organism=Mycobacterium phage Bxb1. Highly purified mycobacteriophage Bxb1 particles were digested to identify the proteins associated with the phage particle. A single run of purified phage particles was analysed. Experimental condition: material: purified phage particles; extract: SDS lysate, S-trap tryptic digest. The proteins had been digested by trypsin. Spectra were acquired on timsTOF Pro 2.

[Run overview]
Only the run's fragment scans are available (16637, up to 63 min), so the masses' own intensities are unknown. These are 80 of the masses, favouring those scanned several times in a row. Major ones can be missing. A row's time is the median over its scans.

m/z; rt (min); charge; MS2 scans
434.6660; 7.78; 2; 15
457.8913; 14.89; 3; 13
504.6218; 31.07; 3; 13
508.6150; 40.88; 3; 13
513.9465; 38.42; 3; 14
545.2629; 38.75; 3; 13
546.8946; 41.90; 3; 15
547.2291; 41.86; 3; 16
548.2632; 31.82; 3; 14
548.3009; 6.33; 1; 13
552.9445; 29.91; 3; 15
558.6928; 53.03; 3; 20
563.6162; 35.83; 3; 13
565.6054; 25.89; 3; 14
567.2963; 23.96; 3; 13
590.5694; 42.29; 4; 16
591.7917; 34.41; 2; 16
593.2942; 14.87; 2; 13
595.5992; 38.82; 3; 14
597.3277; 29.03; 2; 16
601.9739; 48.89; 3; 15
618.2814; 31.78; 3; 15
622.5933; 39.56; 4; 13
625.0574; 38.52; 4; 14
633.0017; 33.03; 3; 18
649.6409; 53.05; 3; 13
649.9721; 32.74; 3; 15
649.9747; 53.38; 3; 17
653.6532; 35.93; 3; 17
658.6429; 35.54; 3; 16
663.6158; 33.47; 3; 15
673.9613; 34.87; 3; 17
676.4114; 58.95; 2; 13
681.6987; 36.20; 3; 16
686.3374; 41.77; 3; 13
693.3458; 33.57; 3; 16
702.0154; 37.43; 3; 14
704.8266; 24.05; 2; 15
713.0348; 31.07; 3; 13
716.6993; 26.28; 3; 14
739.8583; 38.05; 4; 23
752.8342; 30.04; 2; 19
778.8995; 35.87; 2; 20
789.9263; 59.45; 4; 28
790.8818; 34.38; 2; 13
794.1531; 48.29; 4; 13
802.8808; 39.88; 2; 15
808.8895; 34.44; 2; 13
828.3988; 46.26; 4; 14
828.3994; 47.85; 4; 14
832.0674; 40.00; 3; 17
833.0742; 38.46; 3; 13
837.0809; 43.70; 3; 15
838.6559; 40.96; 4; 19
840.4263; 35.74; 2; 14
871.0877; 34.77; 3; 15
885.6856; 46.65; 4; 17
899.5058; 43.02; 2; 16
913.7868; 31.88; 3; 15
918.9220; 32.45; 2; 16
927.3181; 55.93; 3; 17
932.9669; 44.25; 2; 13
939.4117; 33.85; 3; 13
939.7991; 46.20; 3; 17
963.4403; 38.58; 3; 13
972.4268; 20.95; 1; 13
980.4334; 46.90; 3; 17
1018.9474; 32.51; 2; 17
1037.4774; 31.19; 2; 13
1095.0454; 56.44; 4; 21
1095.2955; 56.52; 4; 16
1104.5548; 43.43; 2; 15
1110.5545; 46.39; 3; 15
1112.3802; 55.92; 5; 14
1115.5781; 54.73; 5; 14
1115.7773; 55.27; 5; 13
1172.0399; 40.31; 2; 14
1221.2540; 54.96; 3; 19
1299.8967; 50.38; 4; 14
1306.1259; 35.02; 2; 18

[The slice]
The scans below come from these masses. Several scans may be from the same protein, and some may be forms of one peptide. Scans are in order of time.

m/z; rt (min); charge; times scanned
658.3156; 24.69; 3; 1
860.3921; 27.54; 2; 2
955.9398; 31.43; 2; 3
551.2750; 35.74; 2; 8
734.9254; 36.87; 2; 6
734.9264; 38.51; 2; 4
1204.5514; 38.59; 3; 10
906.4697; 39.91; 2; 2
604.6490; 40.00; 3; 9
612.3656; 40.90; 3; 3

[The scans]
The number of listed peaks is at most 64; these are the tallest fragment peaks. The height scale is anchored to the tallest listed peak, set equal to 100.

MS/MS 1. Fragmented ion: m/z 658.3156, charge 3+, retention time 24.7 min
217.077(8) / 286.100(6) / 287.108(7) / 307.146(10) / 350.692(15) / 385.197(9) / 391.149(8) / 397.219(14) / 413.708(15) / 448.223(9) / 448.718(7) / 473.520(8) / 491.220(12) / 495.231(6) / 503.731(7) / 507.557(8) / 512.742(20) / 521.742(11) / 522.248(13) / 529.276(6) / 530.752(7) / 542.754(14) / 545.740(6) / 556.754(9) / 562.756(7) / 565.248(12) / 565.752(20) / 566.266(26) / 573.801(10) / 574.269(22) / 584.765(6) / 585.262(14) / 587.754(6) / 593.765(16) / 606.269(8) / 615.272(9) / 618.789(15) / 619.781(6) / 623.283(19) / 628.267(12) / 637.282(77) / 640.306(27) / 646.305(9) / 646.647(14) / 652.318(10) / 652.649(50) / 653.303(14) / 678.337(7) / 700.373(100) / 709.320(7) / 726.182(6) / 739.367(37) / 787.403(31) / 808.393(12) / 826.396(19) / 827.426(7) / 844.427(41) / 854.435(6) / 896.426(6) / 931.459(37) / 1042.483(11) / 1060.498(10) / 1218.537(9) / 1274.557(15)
Assignment: PREEQVSSESGSPIWER (confidence 0.99)
Protein: Minor tail protein (23, Q9B098)
Peak identities:
217.077(8) <n/a> / 286.100(6) <n/a> / 287.108(7) <n/a> / 307.146(10) <n/a> / 350.692(15) <y(5)^2> / 385.197(9) <y(6)-H2O^2> / 391.149(8) <n/a> / 397.219(14) <PIW internal> / 413.708(15) <b(7)^2> / 448.223(9) <n/a> / 448.718(7) <n/a> / 473.520(8) <n/a> / 491.220(12) <n/a> / 495.231(6) <n/a> / 503.731(7) <n/a> / 507.557(8) <n/a> / 512.742(20) <b(9)-H2O^2> / 521.742(11) <b(9)^2> / 522.248(13) <y(9)-NH3^2> / 529.276(6) <n/a> / 530.752(7) <y(9)^2> / 542.754(14) <n/a> / 545.740(6) <n/a> / 556.754(9) <n/a> / 562.756(7) <n/a> / 565.248(12) <b(10)^2> / 565.752(20) <y(10)-NH3^2> / 566.266(26) <n/a> / 573.801(10) <n/a> / 574.269(22) <y(10)^2> / 584.765(6) <b(11)-H2O^2> / 585.262(14) <b(11)-NH3^2> / 587.754(6) <n/a> / 593.765(16) <b(11)^2> / 606.269(8) <n/a> / 615.272(9) <n/a> / 618.789(15) <n/a> / 619.781(6) <n/a> / 623.283(19) <b(5)-NH3> / 628.267(12) <b(12)-H2O^2> / 637.282(77) <b(12)^2> / 640.306(27) <b(5)> / 646.305(9) <n/a> / 646.647(14) <n/a> / 652.318(10) <prec-H2O^3> / 652.649(50) <n/a> / 653.303(14) <n/a> / 678.337(7) <n/a> / 700.373(100) <y(5)> / 709.320(7) <n/a> / 726.182(6) <n/a> / 739.367(37) <b(6)> / 787.403(31) <y(6)> / 808.393(12) <b(7)-H2O> / 826.396(19) <b(7)> / 827.426(7) <n/a> / 844.427(41) <y(7)> / 854.435(6) <n/a> / 896.426(6) <n/a> / 931.459(37) <y(8)> / 1042.483(11) <b(9)> / 1060.498(10) <y(9)> / 1218.537(9) <n/a> / 1274.557(15) <n/a>

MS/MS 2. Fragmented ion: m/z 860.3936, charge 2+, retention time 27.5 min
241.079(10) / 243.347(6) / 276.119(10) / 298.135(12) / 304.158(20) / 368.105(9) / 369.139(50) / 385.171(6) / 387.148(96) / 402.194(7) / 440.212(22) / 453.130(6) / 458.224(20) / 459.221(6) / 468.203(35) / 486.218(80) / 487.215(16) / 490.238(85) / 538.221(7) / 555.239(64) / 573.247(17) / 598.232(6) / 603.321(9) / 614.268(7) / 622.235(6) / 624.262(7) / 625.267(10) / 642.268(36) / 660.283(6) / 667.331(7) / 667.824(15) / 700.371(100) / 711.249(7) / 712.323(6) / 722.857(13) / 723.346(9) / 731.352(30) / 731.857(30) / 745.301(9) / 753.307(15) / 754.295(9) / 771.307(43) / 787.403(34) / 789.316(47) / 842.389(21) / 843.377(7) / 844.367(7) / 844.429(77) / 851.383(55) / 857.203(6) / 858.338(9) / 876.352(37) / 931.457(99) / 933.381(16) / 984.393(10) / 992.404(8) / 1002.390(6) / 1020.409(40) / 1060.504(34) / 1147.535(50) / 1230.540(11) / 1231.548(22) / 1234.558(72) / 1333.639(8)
Against scan 1, the neutral mass is about 253.15 Da lighter. Recurring here: that scan's y(5), y(6), y(7), y(8) and y(9). Shifted by that mass: that scan's b(5) to 387.15 (b(3) here), b(6) to 486.22 (b(4) here), b(7) to 573.25 (b(5) here), b(9) to 789.32 (b(7) here).
Assignment: EEQVSSESGSPIWER (confidence 0.99)
Protein: Minor tail protein (23, Q9B098)
Peak identities:
241.079(10) <b(2)-H2O> / 243.347(6) <n/a> / 276.119(10) <n/a> / 298.135(12) <n/a> / 304.158(20) <y(2)> / 368.105(9) <n/a> / 369.139(50) <b(3)-H2O> / 385.171(6) <n/a> / 387.148(96) <b(3)> / 402.194(7) <QVSS internal> / 440.212(22) <n/a> / 453.130(6) <n/a> / 458.224(20) <a(4)> / 459.221(6) <n/a> / 468.203(35) <b(4)-H2O> / 486.218(80) <b(4)> / 487.215(16) <n/a> / 490.238(85) <y(3)> / 538.221(7) <n/a> / 555.239(64) <b(5)-H2O> / 573.247(17) <b(5)> / 598.232(6) <n/a> / 603.321(9) <y(4)> / 614.268(7) <n/a> / 622.235(6) <n/a> / 624.262(7) <n/a> / 625.267(10) <n/a> / 642.268(36) <b(6)-H2O> / 660.283(6) <b(6)> / 667.331(7) <y(12)^2> / 667.824(15) <n/a> / 700.371(100) <y(5)> / 711.249(7) <n/a> / 712.323(6) <n/a> / 722.857(13) <n/a> / 723.346(9) <n/a> / 731.352(30) <y(13)^2> / 731.857(30) <y(13)^2 M+1> / 745.301(9) <n/a> / 753.307(15) <n/a> / 754.295(9) <n/a> / 771.307(43) <b(7)-H2O> / 787.403(34) <y(6)> / 789.316(47) <b(7)> / 842.389(21) <n/a> / 843.377(7) <n/a> / 844.367(7) <n/a> / 844.429(77) <y(7)> / 851.383(55) <prec-H2O^2> / 857.203(6) <n/a> / 858.338(9) <b(8)-H2O> / 876.352(37) <b(8)> / 931.457(99) <y(8)> / 933.381(16) <b(9)> / 984.393(10) <n/a> / 992.404(8) <a(10)> / 1002.390(6) <b(10)-H2O> / 1020.409(40) <b(10)> / 1060.504(34) <y(9)> / 1147.535(50) <y(10)> / 1230.540(11) <b(12)> / 1231.548(22) <n/a> / 1234.558(72) <y(11)> / 1333.639(8) <y(12)>

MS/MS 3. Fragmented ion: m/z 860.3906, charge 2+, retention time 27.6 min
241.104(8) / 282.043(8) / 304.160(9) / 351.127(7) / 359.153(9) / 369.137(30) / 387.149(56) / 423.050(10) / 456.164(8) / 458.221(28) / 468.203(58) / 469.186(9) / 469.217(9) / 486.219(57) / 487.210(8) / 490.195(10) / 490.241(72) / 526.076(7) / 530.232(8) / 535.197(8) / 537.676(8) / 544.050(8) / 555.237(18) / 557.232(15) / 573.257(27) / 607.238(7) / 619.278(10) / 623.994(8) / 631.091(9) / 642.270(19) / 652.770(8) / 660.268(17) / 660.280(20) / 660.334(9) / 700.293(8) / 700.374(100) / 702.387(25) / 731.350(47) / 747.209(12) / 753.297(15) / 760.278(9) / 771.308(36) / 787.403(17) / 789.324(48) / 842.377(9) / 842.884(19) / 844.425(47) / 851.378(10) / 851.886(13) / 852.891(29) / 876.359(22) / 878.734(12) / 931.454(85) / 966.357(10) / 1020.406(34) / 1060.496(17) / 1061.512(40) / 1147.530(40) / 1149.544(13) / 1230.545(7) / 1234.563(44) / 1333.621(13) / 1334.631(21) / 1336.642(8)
Same precursor as scan 2 and at about the same time. Recurring here: that scan's y(6), y(7), y(8), y(9), y(10), y(11), y(12) and y(13)^2.
Assignment: EEQVSSESGSPIWER (confidence 0.99)
Protein: Minor tail protein (23, Q9B098)
Peak identities:
241.104(8) <n/a> / 282.043(8) <n/a> / 304.160(9) <y(2)> / 351.127(7) <n/a> / 359.153(9) <a(3)> / 369.137(30) <b(3)-H2O> / 387.149(56) <b(3)> / 423.050(10) <n/a> / 456.164(8) <n/a> / 458.221(28) <a(4)> / 468.203(58) <b(4)-H2O> / 469.186(9) <b(4)-NH3> / 469.217(9) <n/a> / 486.219(57) <b(4)> / 487.210(8) <n/a> / 490.195(10) <n/a> / 490.241(72) <y(3)> / 526.076(7) <n/a> / 530.232(8) <n/a> / 535.197(8) <n/a> / 537.676(8) <n/a> / 544.050(8) <n/a> / 555.237(18) <b(5)-H2O> / 557.232(15) <n/a> / 573.257(27) <b(5)> / 607.238(7) <n/a> / 619.278(10) <n/a> / 623.994(8) <n/a> / 631.091(9) <n/a> / 642.270(19) <b(6)-H2O> / 652.770(8) <n/a> / 660.268(17) <n/a> / 660.280(20) <b(6)> / 660.334(9) <n/a> / 700.293(8) <n/a> / 700.374(100) <y(5)> / 702.387(25) <n/a> / 731.350(47) <y(13)^2> / 747.209(12) <n/a> / 753.297(15) <n/a> / 760.278(9) <n/a> / 771.308(36) <b(7)-H2O> / 787.403(17) <y(6)> / 789.324(48) <b(7)> / 842.377(9) <n/a> / 842.884(19) <n/a> / 844.425(47) <y(7)> / 851.378(10) <prec-H2O^2> / 851.886(13) <prec-NH3^2> / 852.891(29) <n/a> / 876.359(22) <b(8)> / 878.734(12) <n/a> / 931.454(85) <y(8)> / 966.357(10) <n/a> / 1020.406(34) <b(10)> / 1060.496(17) <y(9)> / 1061.512(40) <n/a> / 1147.530(40) <y(10)> / 1149.544(13) <n/a> / 1230.545(7) <b(12)> / 1234.563(44) <y(11)> / 1333.621(13) <y(12)> / 1334.631(21) <y(12) M+1> / 1336.642(8) <n/a>

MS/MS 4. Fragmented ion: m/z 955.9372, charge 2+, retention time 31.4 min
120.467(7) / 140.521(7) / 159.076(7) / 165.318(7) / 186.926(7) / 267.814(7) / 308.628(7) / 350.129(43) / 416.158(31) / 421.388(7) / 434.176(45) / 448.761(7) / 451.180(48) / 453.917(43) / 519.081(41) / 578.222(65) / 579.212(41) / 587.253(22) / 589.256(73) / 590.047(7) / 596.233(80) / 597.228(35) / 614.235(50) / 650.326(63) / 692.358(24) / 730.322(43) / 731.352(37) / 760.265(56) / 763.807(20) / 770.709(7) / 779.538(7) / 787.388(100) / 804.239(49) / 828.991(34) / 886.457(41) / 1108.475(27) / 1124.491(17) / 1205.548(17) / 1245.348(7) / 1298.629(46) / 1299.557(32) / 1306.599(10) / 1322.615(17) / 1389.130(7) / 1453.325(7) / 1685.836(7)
Assignment: EGYTYPAENVVVDSDPR (confidence 0.90)
Protein: Minor tail protein (23, Q9B098)
Peak identities:
120.467(7) <n/a> / 140.521(7) <n/a> / 159.076(7) <a(2)> / 165.318(7) <n/a> / 186.926(7) <n/a> / 267.814(7) <n/a> / 308.628(7) <n/a> / 350.129(43) <b(3)> / 416.158(31) <n/a> / 421.388(7) <n/a> / 434.176(45) <n/a> / 448.761(7) <n/a> / 451.180(48) <b(4)> / 453.917(43) <n/a> / 519.081(41) <n/a> / 578.222(65) <n/a> / 579.212(41) <n/a> / 587.253(22) <n/a> / 589.256(73) <y(5)> / 590.047(7) <n/a> / 596.233(80) <b(5)-H2O> / 597.228(35) <n/a> / 614.235(50) <b(5)> / 650.326(63) <n/a> / 692.358(24) <n/a> / 730.322(43) <n/a> / 731.352(37) <n/a> / 760.265(56) <n/a> / 763.807(20) <n/a> / 770.709(7) <n/a> / 779.538(7) <n/a> / 787.388(100) <y(7)> / 804.239(49) <n/a> / 828.991(34) <n/a> / 886.457(41) <y(8)> / 1108.475(27) <n/a> / 1124.491(17) <b(10)> / 1205.548(17) <b(11)-H2O> / 1245.348(7) <n/a> / 1298.629(46) <n/a> / 1299.557(32) <n/a> / 1306.599(10) <n/a> / 1322.615(17) <b(12)> / 1389.130(7) <n/a> / 1453.325(7) <n/a> / 1685.836(7) <n/a>

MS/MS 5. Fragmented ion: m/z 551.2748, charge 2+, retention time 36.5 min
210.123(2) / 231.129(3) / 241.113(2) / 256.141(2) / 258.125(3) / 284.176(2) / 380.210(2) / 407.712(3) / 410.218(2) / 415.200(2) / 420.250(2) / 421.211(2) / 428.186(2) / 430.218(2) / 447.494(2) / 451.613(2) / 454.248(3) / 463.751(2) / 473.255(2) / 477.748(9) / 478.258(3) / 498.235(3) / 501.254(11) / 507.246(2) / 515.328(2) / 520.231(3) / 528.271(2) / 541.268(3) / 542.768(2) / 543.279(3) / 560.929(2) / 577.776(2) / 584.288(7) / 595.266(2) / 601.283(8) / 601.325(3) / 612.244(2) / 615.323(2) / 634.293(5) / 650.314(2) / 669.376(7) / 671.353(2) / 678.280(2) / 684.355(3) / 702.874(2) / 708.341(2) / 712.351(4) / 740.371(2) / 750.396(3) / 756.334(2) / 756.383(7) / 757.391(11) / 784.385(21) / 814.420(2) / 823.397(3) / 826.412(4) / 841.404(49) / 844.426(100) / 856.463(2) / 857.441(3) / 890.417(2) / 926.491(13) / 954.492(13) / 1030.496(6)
Assignment: AWSRPWGLE (confidence 0.99)
Protein: Minor tail protein (23, Q9B098)
Peak identities:
210.123(2) <n/a> / 231.129(3) <n/a> / 241.113(2) <n/a> / 256.141(2) <n/a> / 258.125(3) <b(2)> / 284.176(2) <n/a> / 380.210(2) <n/a> / 407.712(3) <n/a> / 410.218(2) <n/a> / 415.200(2) <n/a> / 420.250(2) <n/a> / 421.211(2) <b(7)^2> / 428.186(2) <n/a> / 430.218(2) <WSR internal> / 447.494(2) <n/a> / 451.613(2) <n/a> / 454.248(3) <n/a> / 463.751(2) <n/a> / 473.255(2) <n/a> / 477.748(9) <b(8)^2> / 478.258(3) <n/a> / 498.235(3) <n/a> / 501.254(11) <b(4)> / 507.246(2) <y(8)-NH3^2> / 515.328(2) <n/a> / 520.231(3) <n/a> / 528.271(2) <n/a> / 541.268(3) <n/a> / 542.768(2) <prec-NH3^2> / 543.279(3) <n/a> / 560.929(2) <n/a> / 577.776(2) <n/a> / 584.288(7) <n/a> / 595.266(2) <n/a> / 601.283(8) <n/a> / 601.325(3) <n/a> / 612.244(2) <n/a> / 615.323(2) <n/a> / 634.293(5) <n/a> / 650.314(2) <n/a> / 669.376(7) <n/a> / 671.353(2) <n/a> / 678.280(2) <n/a> / 684.355(3) <n/a> / 702.874(2) <n/a> / 708.341(2) <n/a> / 712.351(4) <n/a> / 740.371(2) <y(6)-NH3> / 750.396(3) <n/a> / 756.334(2) <n/a> / 756.383(7) <n/a> / 757.391(11) <y(6)> / 784.385(21) <b(6)> / 814.420(2) <n/a> / 823.397(3) <b(7)-H2O> / 826.412(4) <y(7)-H2O> / 841.404(49) <b(7)> / 844.426(100) <y(7)> / 856.463(2) <n/a> / 857.441(3) <n/a> / 890.417(2) <n/a> / 926.491(13) <a(8)> / 954.492(13) <b(8)> / 1030.496(6) <y(8)>

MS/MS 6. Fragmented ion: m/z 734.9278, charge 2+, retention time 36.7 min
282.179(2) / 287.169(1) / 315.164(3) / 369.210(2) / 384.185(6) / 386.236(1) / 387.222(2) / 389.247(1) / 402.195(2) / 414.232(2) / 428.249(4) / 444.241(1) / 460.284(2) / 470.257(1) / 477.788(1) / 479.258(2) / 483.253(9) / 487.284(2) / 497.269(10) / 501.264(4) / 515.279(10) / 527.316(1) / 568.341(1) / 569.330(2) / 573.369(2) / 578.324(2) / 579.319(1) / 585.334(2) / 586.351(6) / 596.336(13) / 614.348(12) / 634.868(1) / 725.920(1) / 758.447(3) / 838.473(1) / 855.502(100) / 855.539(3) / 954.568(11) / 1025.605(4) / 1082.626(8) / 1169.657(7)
Assignment: LSVSGAVPGQIATLR (confidence 0.99)
Protein: Minor tail protein (23, Q9B098)
Peak identities:
282.179(2) <b(3)-H2O> / 287.169(1) <n/a> / 315.164(3) <VSGA internal> / 369.210(2) <b(4)-H2O> / 384.185(6) <n/a> / 386.236(1) <n/a> / 387.222(2) <b(4)> / 389.247(1) <y(3)> / 402.195(2) <n/a> / 414.232(2) <QIAT internal> / 428.249(4) <y(8)^2> / 444.241(1) <b(5)> / 460.284(2) <y(4)> / 470.257(1) <n/a> / 477.788(1) <y(9)^2> / 479.258(2) <n/a> / 483.253(9) <n/a> / 487.284(2) <a(6)> / 497.269(10) <b(6)-H2O> / 501.264(4) <n/a> / 515.279(10) <b(6)> / 527.316(1) <n/a> / 568.341(1) <n/a> / 569.330(2) <n/a> / 573.369(2) <y(5)> / 578.324(2) <n/a> / 579.319(1) <n/a> / 585.334(2) <y(12)^2> / 586.351(6) <a(7)> / 596.336(13) <b(7)-H2O> / 614.348(12) <b(7)> / 634.868(1) <y(13)^2> / 725.920(1) <prec-H2O^2> / 758.447(3) <y(7)> / 838.473(1) <y(8)-NH3> / 855.502(100) <y(8)> / 855.539(3) <n/a> / 954.568(11) <y(9)> / 1025.605(4) <y(10)> / 1082.626(8) <y(11)> / 1169.657(7) <y(12)>

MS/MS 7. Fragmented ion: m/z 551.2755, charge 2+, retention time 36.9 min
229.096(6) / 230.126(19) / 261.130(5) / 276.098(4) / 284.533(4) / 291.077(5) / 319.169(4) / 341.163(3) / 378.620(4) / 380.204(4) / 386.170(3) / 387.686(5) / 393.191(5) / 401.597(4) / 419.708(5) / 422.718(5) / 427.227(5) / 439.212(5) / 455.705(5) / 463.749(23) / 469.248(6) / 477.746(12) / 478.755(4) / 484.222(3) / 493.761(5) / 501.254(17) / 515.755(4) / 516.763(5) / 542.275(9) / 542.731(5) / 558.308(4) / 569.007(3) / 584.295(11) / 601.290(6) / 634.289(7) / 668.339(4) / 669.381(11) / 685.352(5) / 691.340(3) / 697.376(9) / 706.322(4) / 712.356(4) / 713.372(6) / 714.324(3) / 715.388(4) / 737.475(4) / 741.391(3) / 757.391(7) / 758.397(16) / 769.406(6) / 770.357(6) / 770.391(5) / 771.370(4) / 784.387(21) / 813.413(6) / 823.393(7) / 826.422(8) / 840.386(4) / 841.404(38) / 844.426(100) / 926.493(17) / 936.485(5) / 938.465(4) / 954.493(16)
Same precursor as scan 5 and at about the same time. Recurring here: that scan's b(4), b(6), b(7), b(8), b(8)^2, y(6) and y(7).
Assignment: AWSRPWGLE (confidence 0.99)
Protein: Minor tail protein (23, Q9B098)
Peak identities:
229.096(6) <n/a> / 230.126(19) <a(2)> / 261.130(5) <n/a> / 276.098(4) <n/a> / 284.533(4) <n/a> / 291.077(5) <n/a> / 319.169(4) <n/a> / 341.163(3) <n/a> / 378.620(4) <n/a> / 380.204(4) <n/a> / 386.170(3) <n/a> / 387.686(5) <n/a> / 393.191(5) <n/a> / 401.597(4) <n/a> / 419.708(5) <n/a> / 422.718(5) <y(7)^2> / 427.227(5) <n/a> / 439.212(5) <n/a> / 455.705(5) <n/a> / 463.749(23) <n/a> / 469.248(6) <n/a> / 477.746(12) <b(8)^2> / 478.755(4) <n/a> / 484.222(3) <b(4)-NH3> / 493.761(5) <n/a> / 501.254(17) <b(4)> / 515.755(4) <y(8)^2> / 516.763(5) <n/a> / 542.275(9) <prec-H2O^2> / 542.731(5) <n/a> / 558.308(4) <n/a> / 569.007(3) <n/a> / 584.295(11) <n/a> / 601.290(6) <y(5)> / 634.289(7) <n/a> / 668.339(4) <n/a> / 669.381(11) <n/a> / 685.352(5) <n/a> / 691.340(3) <n/a> / 697.376(9) <n/a> / 706.322(4) <n/a> / 712.356(4) <n/a> / 713.372(6) <n/a> / 714.324(3) <n/a> / 715.388(4) <n/a> / 737.475(4) <n/a> / 741.391(3) <n/a> / 757.391(7) <y(6)> / 758.397(16) <n/a> / 769.406(6) <n/a> / 770.357(6) <n/a> / 770.391(5) <n/a> / 771.370(4) <n/a> / 784.387(21) <b(6)> / 813.413(6) <a(7)> / 823.393(7) <b(7)-H2O> / 826.422(8) <y(7)-H2O> / 840.386(4) <n/a> / 841.404(38) <b(7)> / 844.426(100) <y(7)> / 926.493(17) <a(8)> / 936.485(5) <b(8)-H2O> / 938.465(4) <n/a> / 954.493(16) <b(8)>

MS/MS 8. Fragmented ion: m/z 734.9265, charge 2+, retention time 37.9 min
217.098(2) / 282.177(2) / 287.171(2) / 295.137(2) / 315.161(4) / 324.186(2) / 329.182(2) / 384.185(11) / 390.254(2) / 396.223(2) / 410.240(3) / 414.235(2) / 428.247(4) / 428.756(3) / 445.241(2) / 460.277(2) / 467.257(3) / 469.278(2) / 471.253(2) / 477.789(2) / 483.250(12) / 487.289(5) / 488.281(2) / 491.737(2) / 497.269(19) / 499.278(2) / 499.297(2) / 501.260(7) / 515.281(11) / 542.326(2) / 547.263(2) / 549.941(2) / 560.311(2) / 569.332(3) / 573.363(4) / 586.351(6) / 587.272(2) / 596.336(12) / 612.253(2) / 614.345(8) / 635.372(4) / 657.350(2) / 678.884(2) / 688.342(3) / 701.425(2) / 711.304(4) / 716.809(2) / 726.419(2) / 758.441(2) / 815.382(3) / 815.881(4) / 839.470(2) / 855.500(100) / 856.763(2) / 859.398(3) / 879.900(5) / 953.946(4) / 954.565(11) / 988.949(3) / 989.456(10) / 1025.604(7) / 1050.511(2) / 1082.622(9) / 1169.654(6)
The same precursor as scan 6. Recurring here: scan 6's y(7), y(8), y(8)^2, y(9), y(9)^2, y(10), y(11) and y(12).
Assignment: LSVSGAVPGQIATLR (confidence 0.99)
Protein: Minor tail protein (23, Q9B098)
Peak identities:
217.098(2) <n/a> / 282.177(2) <b(3)-H2O> / 287.171(2) <n/a> / 295.137(2) <n/a> / 315.161(4) <n/a> / 324.186(2) <n/a> / 329.182(2) <n/a> / 384.185(11) <n/a> / 390.254(2) <n/a> / 396.223(2) <PGQI internal> / 410.240(3) <n/a> / 414.235(2) <n/a> / 428.247(4) <y(8)^2> / 428.756(3) <n/a> / 445.241(2) <n/a> / 460.277(2) <y(4)> / 467.257(3) <PGQIA internal> / 469.278(2) <y(9)-NH3^2> / 471.253(2) <n/a> / 477.789(2) <y(9)^2> / 483.250(12) <n/a> / 487.289(5) <n/a> / 488.281(2) <n/a> / 491.737(2) <n/a> / 497.269(19) <b(6)-H2O> / 499.278(2) <n/a> / 499.297(2) <n/a> / 501.260(7) <n/a> / 515.281(11) <b(6)> / 542.326(2) <n/a> / 547.263(2) <n/a> / 549.941(2) <n/a> / 560.311(2) <n/a> / 569.332(3) <n/a> / 573.363(4) <y(5)> / 586.351(6) <a(7)> / 587.272(2) <n/a> / 596.336(12) <b(7)-H2O> / 612.253(2) <n/a> / 614.345(8) <b(7)> / 635.372(4) <n/a> / 657.350(2) <n/a> / 678.884(2) <n/a> / 688.342(3) <n/a> / 701.425(2) <y(6)> / 711.304(4) <n/a> / 716.809(2) <n/a> / 726.419(2) <prec-NH3^2> / 758.441(2) <y(7)> / 815.382(3) <n/a> / 815.881(4) <n/a> / 839.470(2) <n/a> / 855.500(100) <y(8)> / 856.763(2) <n/a> / 859.398(3) <n/a> / 879.900(5) <n/a> / 953.946(4) <n/a> / 954.565(11) <y(9)> / 988.949(3) <n/a> / 989.456(10) <n/a> / 1025.604(7) <y(10)> / 1050.511(2) <n/a> / 1082.622(9) <y(11)> / 1169.654(6) <y(12)>

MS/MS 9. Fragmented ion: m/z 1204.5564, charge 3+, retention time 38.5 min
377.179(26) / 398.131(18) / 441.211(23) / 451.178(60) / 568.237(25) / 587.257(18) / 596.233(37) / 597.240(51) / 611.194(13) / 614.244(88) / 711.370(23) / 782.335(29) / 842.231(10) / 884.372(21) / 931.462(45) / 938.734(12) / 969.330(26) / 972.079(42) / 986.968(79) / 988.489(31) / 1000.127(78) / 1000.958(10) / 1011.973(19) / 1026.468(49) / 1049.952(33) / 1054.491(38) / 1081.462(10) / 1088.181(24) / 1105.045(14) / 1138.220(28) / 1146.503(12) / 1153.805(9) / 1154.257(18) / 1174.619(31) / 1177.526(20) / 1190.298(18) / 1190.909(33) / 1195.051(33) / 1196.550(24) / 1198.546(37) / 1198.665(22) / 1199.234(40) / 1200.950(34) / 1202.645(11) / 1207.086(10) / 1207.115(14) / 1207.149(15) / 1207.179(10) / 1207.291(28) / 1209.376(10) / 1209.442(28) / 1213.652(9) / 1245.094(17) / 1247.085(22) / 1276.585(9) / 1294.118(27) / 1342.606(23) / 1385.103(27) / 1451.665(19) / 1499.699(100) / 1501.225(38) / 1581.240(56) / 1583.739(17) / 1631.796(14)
Assignment: EGYTYPAENVVVDSDPREEQVSSESGSPIWER (confidence 0.90)
Protein: Minor tail protein (23, Q9B098)
Peak identities:
377.179(26) <n/a> / 398.131(18) <n/a> / 441.211(23) <n/a> / 451.178(60) <b(4)> / 568.237(25) <n/a> / 587.257(18) <n/a> / 596.233(37) <b(5)-H2O> / 597.240(51) <n/a> / 611.194(13) <n/a> / 614.244(88) <b(5)> / 711.370(23) <n/a> / 782.335(29) <b(7)> / 842.231(10) <n/a> / 884.372(21) <n/a> / 931.462(45) <y(8)> / 938.734(12) <n/a> / 969.330(26) <n/a> / 972.079(42) <n/a> / 986.968(79) <y(17)^2> / 988.489(31) <n/a> / 1000.127(78) <n/a> / 1000.958(10) <n/a> / 1011.973(19) <n/a> / 1026.468(49) <n/a> / 1049.952(33) <n/a> / 1054.491(38) <n/a> / 1081.462(10) <n/a> / 1088.181(24) <y(29)^3> / 1105.045(14) <n/a> / 1138.220(28) <n/a> / 1146.503(12) <n/a> / 1153.805(9) <n/a> / 1154.257(18) <n/a> / 1174.619(31) <n/a> / 1177.526(20) <n/a> / 1190.298(18) <n/a> / 1190.909(33) <n/a> / 1195.051(33) <y(21)^2> / 1196.550(24) <n/a> / 1198.546(37) <prec-H2O^3> / 1198.665(22) <n/a> / 1199.234(40) <n/a> / 1200.950(34) <n/a> / 1202.645(11) <n/a> / 1207.086(10) <n/a> / 1207.115(14) <n/a> / 1207.149(15) <n/a> / 1207.179(10) <n/a> / 1207.291(28) <n/a> / 1209.376(10) <n/a> / 1209.442(28) <n/a> / 1213.652(9) <n/a> / 1245.094(17) <n/a> / 1247.085(22) <n/a> / 1276.585(9) <b(23)^2> / 1294.118(27) <y(23)^2> / 1342.606(23) <y(24)-NH3^2> / 1385.103(27) <n/a> / 1451.665(19) <n/a> / 1499.699(100) <y(27)^2> / 1501.225(38) <n/a> / 1581.240(56) <y(28)^2> / 1583.739(17) <n/a> / 1631.796(14) <n/a>

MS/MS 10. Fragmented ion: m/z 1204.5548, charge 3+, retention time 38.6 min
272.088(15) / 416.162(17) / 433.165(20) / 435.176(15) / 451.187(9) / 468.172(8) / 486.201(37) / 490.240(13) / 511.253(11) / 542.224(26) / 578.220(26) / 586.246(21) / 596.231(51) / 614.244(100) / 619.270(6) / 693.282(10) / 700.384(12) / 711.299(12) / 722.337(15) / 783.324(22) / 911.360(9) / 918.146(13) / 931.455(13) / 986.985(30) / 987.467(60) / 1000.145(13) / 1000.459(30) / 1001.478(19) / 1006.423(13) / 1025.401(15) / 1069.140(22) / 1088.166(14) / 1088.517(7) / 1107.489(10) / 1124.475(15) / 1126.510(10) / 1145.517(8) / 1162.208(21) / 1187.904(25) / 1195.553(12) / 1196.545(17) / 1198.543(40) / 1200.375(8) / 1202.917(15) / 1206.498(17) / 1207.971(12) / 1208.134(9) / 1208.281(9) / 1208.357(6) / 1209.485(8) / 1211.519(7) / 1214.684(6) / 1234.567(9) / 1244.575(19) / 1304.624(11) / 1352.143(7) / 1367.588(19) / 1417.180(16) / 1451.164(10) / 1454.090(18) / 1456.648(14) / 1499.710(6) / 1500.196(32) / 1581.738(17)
The same precursor as scan 9 and at about the same time. The peaks in common include that scan's b(4), b(5), y(8), y(17)^2 and y(27)^2.
Assignment: EGYTYPAENVVVDSDPREEQVSSESGSPIWER (confidence 0.90)
Protein: Minor tail protein (23, Q9B098)
Peak identities:
272.088(15) <n/a> / 416.162(17) <n/a> / 433.165(20) <b(4)-H2O> / 435.176(15) <n/a> / 451.187(9) <b(4)> / 468.172(8) <n/a> / 486.201(37) <n/a> / 490.240(13) <y(3)> / 511.253(11) <PAENV internal> / 542.224(26) <n/a> / 578.220(26) <n/a> / 586.246(21) <a(5)> / 596.231(51) <b(5)-H2O> / 614.244(100) <b(5)> / 619.270(6) <n/a> / 693.282(10) <b(6)-H2O> / 700.384(12) <y(5)> / 711.299(12) <b(6)> / 722.337(15) <y(13)-H2O^2> / 783.324(22) <n/a> / 911.360(9) <n/a> / 918.146(13) <n/a> / 931.455(13) <y(8)> / 986.985(30) <y(17)^2> / 987.467(60) <n/a> / 1000.145(13) <n/a> / 1000.459(30) <n/a> / 1001.478(19) <n/a> / 1006.423(13) <n/a> / 1025.401(15) <b(9)> / 1069.140(22) <n/a> / 1088.166(14) <n/a> / 1088.517(7) <n/a> / 1107.489(10) <n/a> / 1124.475(15) <b(10)> / 1126.510(10) <n/a> / 1145.517(8) <y(20)^2> / 1162.208(21) <n/a> / 1187.904(25) <n/a> / 1195.553(12) <n/a> / 1196.545(17) <n/a> / 1198.543(40) <prec-H2O^3> / 1200.375(8) <n/a> / 1202.917(15) <n/a> / 1206.498(17) <n/a> / 1207.971(12) <n/a> / 1208.134(9) <n/a> / 1208.281(9) <n/a> / 1208.357(6) <n/a> / 1209.485(8) <n/a> / 1211.519(7) <n/a> / 1214.684(6) <n/a> / 1234.567(9) <y(11)> / 1244.575(19) <y(22)^2> / 1304.624(11) <b(12)-H2O> / 1352.143(7) <n/a> / 1367.588(19) <n/a> / 1417.180(16) <n/a> / 1451.164(10) <y(26)^2> / 1454.090(18) <n/a> / 1456.648(14) <b(27)^2> / 1499.710(6) <y(27)^2> / 1500.196(32) <n/a> / 1581.738(17) <n/a>

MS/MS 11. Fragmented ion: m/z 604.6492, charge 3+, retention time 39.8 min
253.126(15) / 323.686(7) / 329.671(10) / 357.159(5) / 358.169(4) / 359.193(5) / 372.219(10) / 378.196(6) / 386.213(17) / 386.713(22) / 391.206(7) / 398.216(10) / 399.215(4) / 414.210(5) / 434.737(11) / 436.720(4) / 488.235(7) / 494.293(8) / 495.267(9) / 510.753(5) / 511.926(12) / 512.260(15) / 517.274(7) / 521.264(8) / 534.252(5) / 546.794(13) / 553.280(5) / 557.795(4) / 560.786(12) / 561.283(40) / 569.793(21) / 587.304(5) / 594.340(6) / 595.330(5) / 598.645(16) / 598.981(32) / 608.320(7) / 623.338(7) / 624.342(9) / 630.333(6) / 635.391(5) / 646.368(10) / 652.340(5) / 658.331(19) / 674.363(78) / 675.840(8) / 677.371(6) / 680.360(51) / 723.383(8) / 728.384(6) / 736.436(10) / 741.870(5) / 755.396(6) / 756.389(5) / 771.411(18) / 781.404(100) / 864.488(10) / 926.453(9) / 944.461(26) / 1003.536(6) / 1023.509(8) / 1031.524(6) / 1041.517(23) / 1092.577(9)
Assignment: FLHYIPPYTGEVTFK (confidence 0.99)
Protein: Minor tail protein (23, Q9B098)
Peak identities:
253.126(15) <n/a> / 323.686(7) <n/a> / 329.671(10) <n/a> / 357.159(5) <n/a> / 358.169(4) <n/a> / 359.193(5) <n/a> / 372.219(10) <n/a> / 378.196(6) <y(3)-NH3> / 386.213(17) <b(6)^2> / 386.713(22) <n/a> / 391.206(7) <y(7)^2> / 398.216(10) <b(3)> / 399.215(4) <n/a> / 414.210(5) <LHY internal> / 434.737(11) <b(7)^2> / 436.720(4) <n/a> / 488.235(7) <n/a> / 494.293(8) <y(4)> / 495.267(9) <n/a> / 510.753(5) <n/a> / 511.926(12) <n/a> / 512.260(15) <y(9)-H2O^2> / 517.274(7) <n/a> / 521.264(8) <y(9)^2> / 534.252(5) <n/a> / 546.794(13) <n/a> / 553.280(5) <n/a> / 557.795(4) <b(9)-H2O^2> / 560.786(12) <y(10)-H2O^2> / 561.283(40) <b(4)> / 569.793(21) <y(10)^2> / 587.304(5) <n/a> / 594.340(6) <n/a> / 595.330(5) <n/a> / 598.645(16) <prec-H2O^3> / 598.981(32) <prec-NH3^3> / 608.320(7) <n/a> / 623.338(7) <y(5)> / 624.342(9) <n/a> / 630.333(6) <n/a> / 635.391(5) <n/a> / 646.368(10) <a(5)> / 652.340(5) <n/a> / 658.331(19) <n/a> / 674.363(78) <b(5)> / 675.840(8) <n/a> / 677.371(6) <n/a> / 680.360(51) <y(6)> / 723.383(8) <n/a> / 728.384(6) <n/a> / 736.436(10) <n/a> / 741.870(5) <n/a> / 755.396(6) <n/a> / 756.389(5) <n/a> / 771.411(18) <b(6)> / 781.404(100) <y(7)> / 864.488(10) <n/a> / 926.453(9) <y(8)-H2O> / 944.461(26) <y(8)> / 1003.536(6) <a(8)> / 1023.509(8) <y(9)-H2O> / 1031.524(6) <b(8)> / 1041.517(23) <y(9)> / 1092.577(9) <n/a>

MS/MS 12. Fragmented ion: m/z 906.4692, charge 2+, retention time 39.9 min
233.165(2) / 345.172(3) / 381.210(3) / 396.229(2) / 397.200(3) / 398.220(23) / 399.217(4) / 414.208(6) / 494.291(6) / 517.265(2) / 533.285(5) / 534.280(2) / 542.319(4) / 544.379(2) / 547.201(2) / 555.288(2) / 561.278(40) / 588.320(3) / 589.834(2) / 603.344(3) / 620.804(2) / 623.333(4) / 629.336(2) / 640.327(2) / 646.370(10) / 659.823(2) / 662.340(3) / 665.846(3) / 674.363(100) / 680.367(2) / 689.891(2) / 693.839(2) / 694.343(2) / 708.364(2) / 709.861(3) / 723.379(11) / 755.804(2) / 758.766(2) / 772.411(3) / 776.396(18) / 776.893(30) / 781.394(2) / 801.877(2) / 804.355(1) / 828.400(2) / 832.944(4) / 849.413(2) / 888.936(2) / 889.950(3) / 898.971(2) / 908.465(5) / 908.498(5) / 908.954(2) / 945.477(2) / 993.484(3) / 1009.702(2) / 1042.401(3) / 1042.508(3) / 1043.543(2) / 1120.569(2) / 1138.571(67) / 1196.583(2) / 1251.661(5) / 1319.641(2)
The same neutral mass as scan 11, in a different charge state and at about the same time. The peaks in common include scan 11's b(3), b(4), b(5), y(4), y(5), y(6) and y(7).
Assignment: FLHYIPPYTGEVTFK (confidence 0.99)
Protein: Minor tail protein (23, Q9B098)
Peak identities:
233.165(2) <a(2)> / 345.172(3) <n/a> / 381.210(3) <n/a> / 396.229(2) <n/a> / 397.200(3) <n/a> / 398.220(23) <b(3)> / 399.217(4) <n/a> / 414.208(6) <LHY internal> / 494.291(6) <y(4)> / 517.265(2) <n/a> / 533.285(5) <a(4)> / 534.280(2) <n/a> / 542.319(4) <n/a> / 544.379(2) <n/a> / 547.201(2) <n/a> / 555.288(2) <n/a> / 561.278(40) <b(4)> / 588.320(3) <n/a> / 589.834(2) <n/a> / 603.344(3) <n/a> / 620.804(2) <n/a> / 623.333(4) <y(5)> / 629.336(2) <n/a> / 640.327(2) <n/a> / 646.370(10) <a(5)> / 659.823(2) <b(11)^2> / 662.340(3) <y(6)-H2O> / 665.846(3) <n/a> / 674.363(100) <b(5)> / 680.367(2) <y(6)> / 689.891(2) <n/a> / 693.839(2) <n/a> / 694.343(2) <n/a> / 708.364(2) <n/a> / 709.861(3) <n/a> / 723.379(11) <n/a> / 755.804(2) <n/a> / 758.766(2) <n/a> / 772.411(3) <n/a> / 776.396(18) <y(13)^2> / 776.893(30) <y(13)^2 M+1> / 781.394(2) <y(7)> / 801.877(2) <n/a> / 804.355(1) <n/a> / 828.400(2) <n/a> / 832.944(4) <y(14)^2> / 849.413(2) <n/a> / 888.936(2) <n/a> / 889.950(3) <n/a> / 898.971(2) <n/a> / 908.465(5) <n/a> / 908.498(5) <n/a> / 908.954(2) <n/a> / 945.477(2) <n/a> / 993.484(3) <n/a> / 1009.702(2) <n/a> / 1042.401(3) <n/a> / 1042.508(3) <n/a> / 1043.543(2) <n/a> / 1120.569(2) <y(10)-H2O> / 1138.571(67) <y(10)> / 1196.583(2) <n/a> / 1251.661(5) <y(11)> / 1319.641(2) <n/a>

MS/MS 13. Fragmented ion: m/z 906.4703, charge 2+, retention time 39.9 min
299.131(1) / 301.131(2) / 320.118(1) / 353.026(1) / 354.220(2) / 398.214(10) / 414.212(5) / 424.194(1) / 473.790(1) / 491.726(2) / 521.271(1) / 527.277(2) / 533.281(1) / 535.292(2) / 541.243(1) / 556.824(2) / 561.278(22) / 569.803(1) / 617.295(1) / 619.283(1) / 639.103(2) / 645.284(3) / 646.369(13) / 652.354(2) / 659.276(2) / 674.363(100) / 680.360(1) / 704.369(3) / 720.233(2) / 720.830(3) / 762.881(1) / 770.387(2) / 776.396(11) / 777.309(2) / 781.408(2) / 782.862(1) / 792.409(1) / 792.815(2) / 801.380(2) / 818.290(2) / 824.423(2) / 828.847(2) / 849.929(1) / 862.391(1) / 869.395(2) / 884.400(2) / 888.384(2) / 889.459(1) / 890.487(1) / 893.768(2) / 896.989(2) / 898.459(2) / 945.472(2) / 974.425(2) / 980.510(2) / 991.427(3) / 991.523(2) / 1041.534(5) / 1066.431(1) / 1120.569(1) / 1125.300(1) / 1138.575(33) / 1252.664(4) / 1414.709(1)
The same neutral mass as scan 11, in a different charge state and at about the same time. Shared peaks include that scan's b(3), b(4), b(5), y(6), y(7), y(9), y(9)^2 and y(10)^2.
Assignment: FLHYIPPYTGEVTFK (confidence 0.99)
Protein: Minor tail protein (23, Q9B098)
Peak identities:
299.131(1) <n/a> / 301.131(2) <HY internal> / 320.118(1) <n/a> / 353.026(1) <n/a> / 354.220(2) <n/a> / 398.214(10) <b(3)> / 414.212(5) <LHY internal> / 424.194(1) <n/a> / 473.790(1) <n/a> / 491.726(2) <n/a> / 521.271(1) <y(9)^2> / 527.277(2) <n/a> / 533.281(1) <n/a> / 535.292(2) <n/a> / 541.243(1) <n/a> / 556.824(2) <n/a> / 561.278(22) <b(4)> / 569.803(1) <y(10)^2> / 617.295(1) <n/a> / 619.283(1) <n/a> / 639.103(2) <n/a> / 645.284(3) <PPYTGE internal> / 646.369(13) <a(5)> / 652.354(2) <n/a> / 659.276(2) <n/a> / 674.363(100) <b(5)> / 680.360(1) <y(6)> / 704.369(3) <n/a> / 720.233(2) <n/a> / 720.830(3) <n/a> / 762.881(1) <n/a> / 770.387(2) <n/a> / 776.396(11) <y(13)^2> / 777.309(2) <n/a> / 781.408(2) <y(7)> / 782.862(1) <n/a> / 792.409(1) <n/a> / 792.815(2) <n/a> / 801.380(2) <n/a> / 818.290(2) <n/a> / 824.423(2) <b(14)-H2O^2> / 828.847(2) <n/a> / 849.929(1) <n/a> / 862.391(1) <n/a> / 869.395(2) <n/a> / 884.400(2) <n/a> / 888.384(2) <n/a> / 889.459(1) <n/a> / 890.487(1) <n/a> / 893.768(2) <n/a> / 896.989(2) <n/a> / 898.459(2) <n/a> / 945.472(2) <n/a> / 974.425(2) <n/a> / 980.510(2) <n/a> / 991.427(3) <n/a> / 991.523(2) <n/a> / 1041.534(5) <y(9)> / 1066.431(1) <n/a> / 1120.569(1) <y(10)-H2O> / 1125.300(1) <n/a> / 1138.575(33) <y(10)> / 1252.664(4) <n/a> / 1414.709(1) <y(12)>

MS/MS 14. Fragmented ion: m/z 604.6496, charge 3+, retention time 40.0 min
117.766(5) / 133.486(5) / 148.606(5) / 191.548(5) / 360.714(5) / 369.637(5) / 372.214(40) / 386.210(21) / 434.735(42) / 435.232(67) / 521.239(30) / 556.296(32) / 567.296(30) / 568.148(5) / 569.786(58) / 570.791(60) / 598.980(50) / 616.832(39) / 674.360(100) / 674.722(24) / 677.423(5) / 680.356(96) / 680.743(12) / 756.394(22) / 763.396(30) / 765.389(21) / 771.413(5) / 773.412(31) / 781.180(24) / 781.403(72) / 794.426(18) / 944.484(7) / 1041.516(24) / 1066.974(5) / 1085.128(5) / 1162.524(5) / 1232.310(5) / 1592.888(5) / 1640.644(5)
The same neutral mass as scan 13, in a different charge state and at about the same time. Shared peaks include scan 13's b(5), y(6), y(7) and y(9).
Assignment: FLHYIPPYTGEVTFK (confidence 0.90)
Protein: Minor tail protein (23, Q9B098)
Peak identities:
117.766(5) <n/a> / 133.486(5) <n/a> / 148.606(5) <n/a> / 191.548(5) <n/a> / 360.714(5) <n/a> / 369.637(5) <n/a> / 372.214(40) <n/a> / 386.210(21) <b(6)^2> / 434.735(42) <b(7)^2> / 435.232(67) <n/a> / 521.239(30) <n/a> / 556.296(32) <n/a> / 567.296(30) <n/a> / 568.148(5) <n/a> / 569.786(58) <y(10)^2> / 570.791(60) <n/a> / 598.980(50) <n/a> / 616.832(39) <n/a> / 674.360(100) <b(5)> / 674.722(24) <n/a> / 677.423(5) <n/a> / 680.356(96) <y(6)> / 680.743(12) <n/a> / 756.394(22) <n/a> / 763.396(30) <y(7)-H2O> / 765.389(21) <n/a> / 771.413(5) <b(6)> / 773.412(31) <n/a> / 781.180(24) <n/a> / 781.403(72) <y(7)> / 794.426(18) <n/a> / 944.484(7) <n/a> / 1041.516(24) <y(9)> / 1066.974(5) <n/a> / 1085.128(5) <n/a> / 1162.524(5) <n/a> / 1232.310(5) <n/a> / 1592.888(5) <n/a> / 1640.644(5) <n/a>

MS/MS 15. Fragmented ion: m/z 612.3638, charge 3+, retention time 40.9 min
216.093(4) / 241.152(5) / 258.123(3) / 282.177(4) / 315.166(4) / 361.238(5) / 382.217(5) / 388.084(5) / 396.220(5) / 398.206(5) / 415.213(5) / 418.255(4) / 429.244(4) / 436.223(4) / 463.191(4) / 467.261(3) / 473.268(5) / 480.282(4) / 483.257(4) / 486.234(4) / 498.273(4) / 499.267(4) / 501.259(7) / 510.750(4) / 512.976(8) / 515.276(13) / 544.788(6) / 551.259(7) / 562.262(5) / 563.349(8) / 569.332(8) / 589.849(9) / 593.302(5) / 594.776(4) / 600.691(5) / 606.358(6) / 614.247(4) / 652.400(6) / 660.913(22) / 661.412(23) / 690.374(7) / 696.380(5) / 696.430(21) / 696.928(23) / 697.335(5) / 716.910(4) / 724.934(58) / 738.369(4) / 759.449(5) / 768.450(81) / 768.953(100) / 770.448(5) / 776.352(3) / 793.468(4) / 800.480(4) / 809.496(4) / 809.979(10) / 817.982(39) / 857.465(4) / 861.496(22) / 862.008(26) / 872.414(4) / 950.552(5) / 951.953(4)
Compared with scan 6, this peptide measures about 366.23 Da heavier. Recurring here: scan 6's b(6). Shifted by that mass, divided by the ion's charge: scan 6's y(9)^2 to 660.91 (y(12)^2 here), y(12)^2 to 768.45 (y(15)^2 here), y(13)^2 to 817.98 (y(16)^2 here).
Assignment: LSVSGAVPGQIATLRLPR (confidence 0.90)
Protein: Minor tail protein (23, Q9B098)
Peak identities:
216.093(4) <n/a> / 241.152(5) <n/a> / 258.123(3) <n/a> / 282.177(4) <b(3)-H2O> / 315.166(4) <VSGA internal> / 361.238(5) <n/a> / 382.217(5) <n/a> / 388.084(5) <n/a> / 396.220(5) <PGQI internal> / 398.206(5) <n/a> / 415.213(5) <n/a> / 418.255(4) <n/a> / 429.244(4) <n/a> / 436.223(4) <n/a> / 463.191(4) <n/a> / 467.261(3) <PGQIA internal> / 473.268(5) <n/a> / 480.282(4) <n/a> / 483.257(4) <n/a> / 486.234(4) <n/a> / 498.273(4) <n/a> / 499.267(4) <n/a> / 501.259(7) <n/a> / 510.750(4) <n/a> / 512.976(8) <n/a> / 515.276(13) <b(6)> / 544.788(6) <n/a> / 551.259(7) <n/a> / 562.262(5) <n/a> / 563.349(8) <n/a> / 569.332(8) <n/a> / 589.849(9) <n/a> / 593.302(5) <n/a> / 594.776(4) <n/a> / 600.691(5) <n/a> / 606.358(6) <prec-H2O^3> / 614.247(4) <n/a> / 652.400(6) <y(12)-NH3^2> / 660.913(22) <y(12)^2> / 661.412(23) <y(12)^2 M+1> / 690.374(7) <n/a> / 696.380(5) <n/a> / 696.430(21) <y(13)^2> / 696.928(23) <y(13)^2 M+1> / 697.335(5) <n/a> / 716.910(4) <b(15)-H2O^2> / 724.934(58) <y(14)^2> / 738.369(4) <n/a> / 759.449(5) <y(15)-H2O^2> / 768.450(81) <y(15)^2> / 768.953(100) <y(15)^2 M+1> / 770.448(5) <n/a> / 776.352(3) <n/a> / 793.468(4) <n/a> / 800.480(4) <n/a> / 809.496(4) <y(7)-NH3> / 809.979(10) <n/a> / 817.982(39) <y(16)^2> / 857.465(4) <n/a> / 861.496(22) <y(17)^2> / 862.008(26) <n/a> / 872.414(4) <n/a> / 950.552(5) <n/a> / 951.953(4) <n/a>

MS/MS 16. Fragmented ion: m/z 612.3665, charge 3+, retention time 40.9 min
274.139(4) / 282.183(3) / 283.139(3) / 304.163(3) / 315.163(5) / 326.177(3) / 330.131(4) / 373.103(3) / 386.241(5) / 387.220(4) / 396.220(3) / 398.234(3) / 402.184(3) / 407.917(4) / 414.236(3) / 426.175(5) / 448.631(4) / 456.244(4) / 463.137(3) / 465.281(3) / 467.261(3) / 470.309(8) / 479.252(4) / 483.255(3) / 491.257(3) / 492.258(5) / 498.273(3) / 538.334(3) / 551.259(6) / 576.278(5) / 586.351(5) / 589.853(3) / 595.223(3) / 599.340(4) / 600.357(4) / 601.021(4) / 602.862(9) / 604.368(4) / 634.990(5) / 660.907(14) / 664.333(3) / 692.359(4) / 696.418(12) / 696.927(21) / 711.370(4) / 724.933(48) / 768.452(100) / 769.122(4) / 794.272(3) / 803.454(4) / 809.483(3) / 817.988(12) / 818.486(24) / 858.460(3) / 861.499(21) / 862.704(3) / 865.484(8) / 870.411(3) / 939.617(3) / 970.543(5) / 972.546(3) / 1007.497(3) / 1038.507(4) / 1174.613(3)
Same precursor as scan 15 and at about the same time. The peaks in common include scan 15's y(12)^2, y(13)^2, y(14)^2, y(15)^2, y(16)^2 and y(17)^2.
Assignment: LSVSGAVPGQIATLRLPR (confidence 0.90)
Protein: Minor tail protein (23, Q9B098)
Peak identities:
274.139(4) <SVS internal> / 282.183(3) <b(3)-H2O> / 283.139(3) <PGQ internal> / 304.163(3) <n/a> / 315.163(5) <VSGA internal> / 326.177(3) <n/a> / 330.131(4) <n/a> / 373.103(3) <n/a> / 386.241(5) <n/a> / 387.220(4) <b(4)> / 396.220(3) <PGQI internal> / 398.234(3) <n/a> / 402.184(3) <n/a> / 407.917(4) <n/a> / 414.236(3) <QIAT internal> / 426.175(5) <n/a> / 448.631(4) <n/a> / 456.244(4) <n/a> / 463.137(3) <n/a> / 465.281(3) <n/a> / 467.261(3) <PGQIA internal> / 470.309(8) <y(8)^2> / 479.252(4) <n/a> / 483.255(3) <n/a> / 491.257(3) <n/a> / 492.258(5) <n/a> / 498.273(3) <n/a> / 538.334(3) <n/a> / 551.259(6) <n/a> / 576.278(5) <n/a> / 586.351(5) <n/a> / 589.853(3) <n/a> / 595.223(3) <n/a> / 599.340(4) <n/a> / 600.357(4) <n/a> / 601.021(4) <n/a> / 602.862(9) <y(11)-NH3^2> / 604.368(4) <n/a> / 634.990(5) <n/a> / 660.907(14) <y(12)^2> / 664.333(3) <n/a> / 692.359(4) <n/a> / 696.418(12) <y(13)^2> / 696.927(21) <n/a> / 711.370(4) <n/a> / 724.933(48) <y(14)^2> / 768.452(100) <y(15)^2> / 769.122(4) <n/a> / 794.272(3) <n/a> / 803.454(4) <n/a> / 809.483(3) <y(7)-NH3> / 817.988(12) <y(16)^2> / 818.486(24) <n/a> / 858.460(3) <n/a> / 861.499(21) <y(17)^2> / 862.704(3) <n/a> / 865.484(8) <n/a> / 870.411(3) <n/a> / 939.617(3) <y(8)> / 970.543(5) <n/a> / 972.546(3) <n/a> / 1007.497(3) <n/a> / 1038.507(4) <n/a> / 1174.613(3) <n/a>

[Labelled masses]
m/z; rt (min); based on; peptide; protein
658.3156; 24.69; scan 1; PREEQVSSESGSPIWER; Minor tail protein (Q9B098)
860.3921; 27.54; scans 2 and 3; EEQVSSESGSPIWER; Minor tail protein (Q9B098)
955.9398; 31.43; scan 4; EGYTYPAENVVVDSDPR; Minor tail protein (Q9B098)
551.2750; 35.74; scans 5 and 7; AWSRPWGLE; Minor tail protein (Q9B098)
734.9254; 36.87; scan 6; LSVSGAVPGQIATLR; Minor tail protein (Q9B098)
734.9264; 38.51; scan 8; LSVSGAVPGQIATLR; Minor tail protein (Q9B098)
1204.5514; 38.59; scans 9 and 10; EGYTYPAENVVVDSDPREEQVSSESGSPIWER; Minor tail protein (Q9B098)
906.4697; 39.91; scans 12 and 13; FLHYIPPYTGEVTFK; Minor tail protein (Q9B098)
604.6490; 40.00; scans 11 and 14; FLHYIPPYTGEVTFK; Minor tail protein (Q9B098)
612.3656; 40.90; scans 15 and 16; LSVSGAVPGQIATLRLPR; Minor tail protein (Q9B098)

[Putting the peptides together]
- Scans 1, 2, 3, 4, 5, 6, 7, 8, 9, 10, 11, 12, 13, 14, 15 and 16: 8 peptides of Minor tail protein (23, Q9B098). These scans cover residues 607-638 and 644-685 of its 685 residues.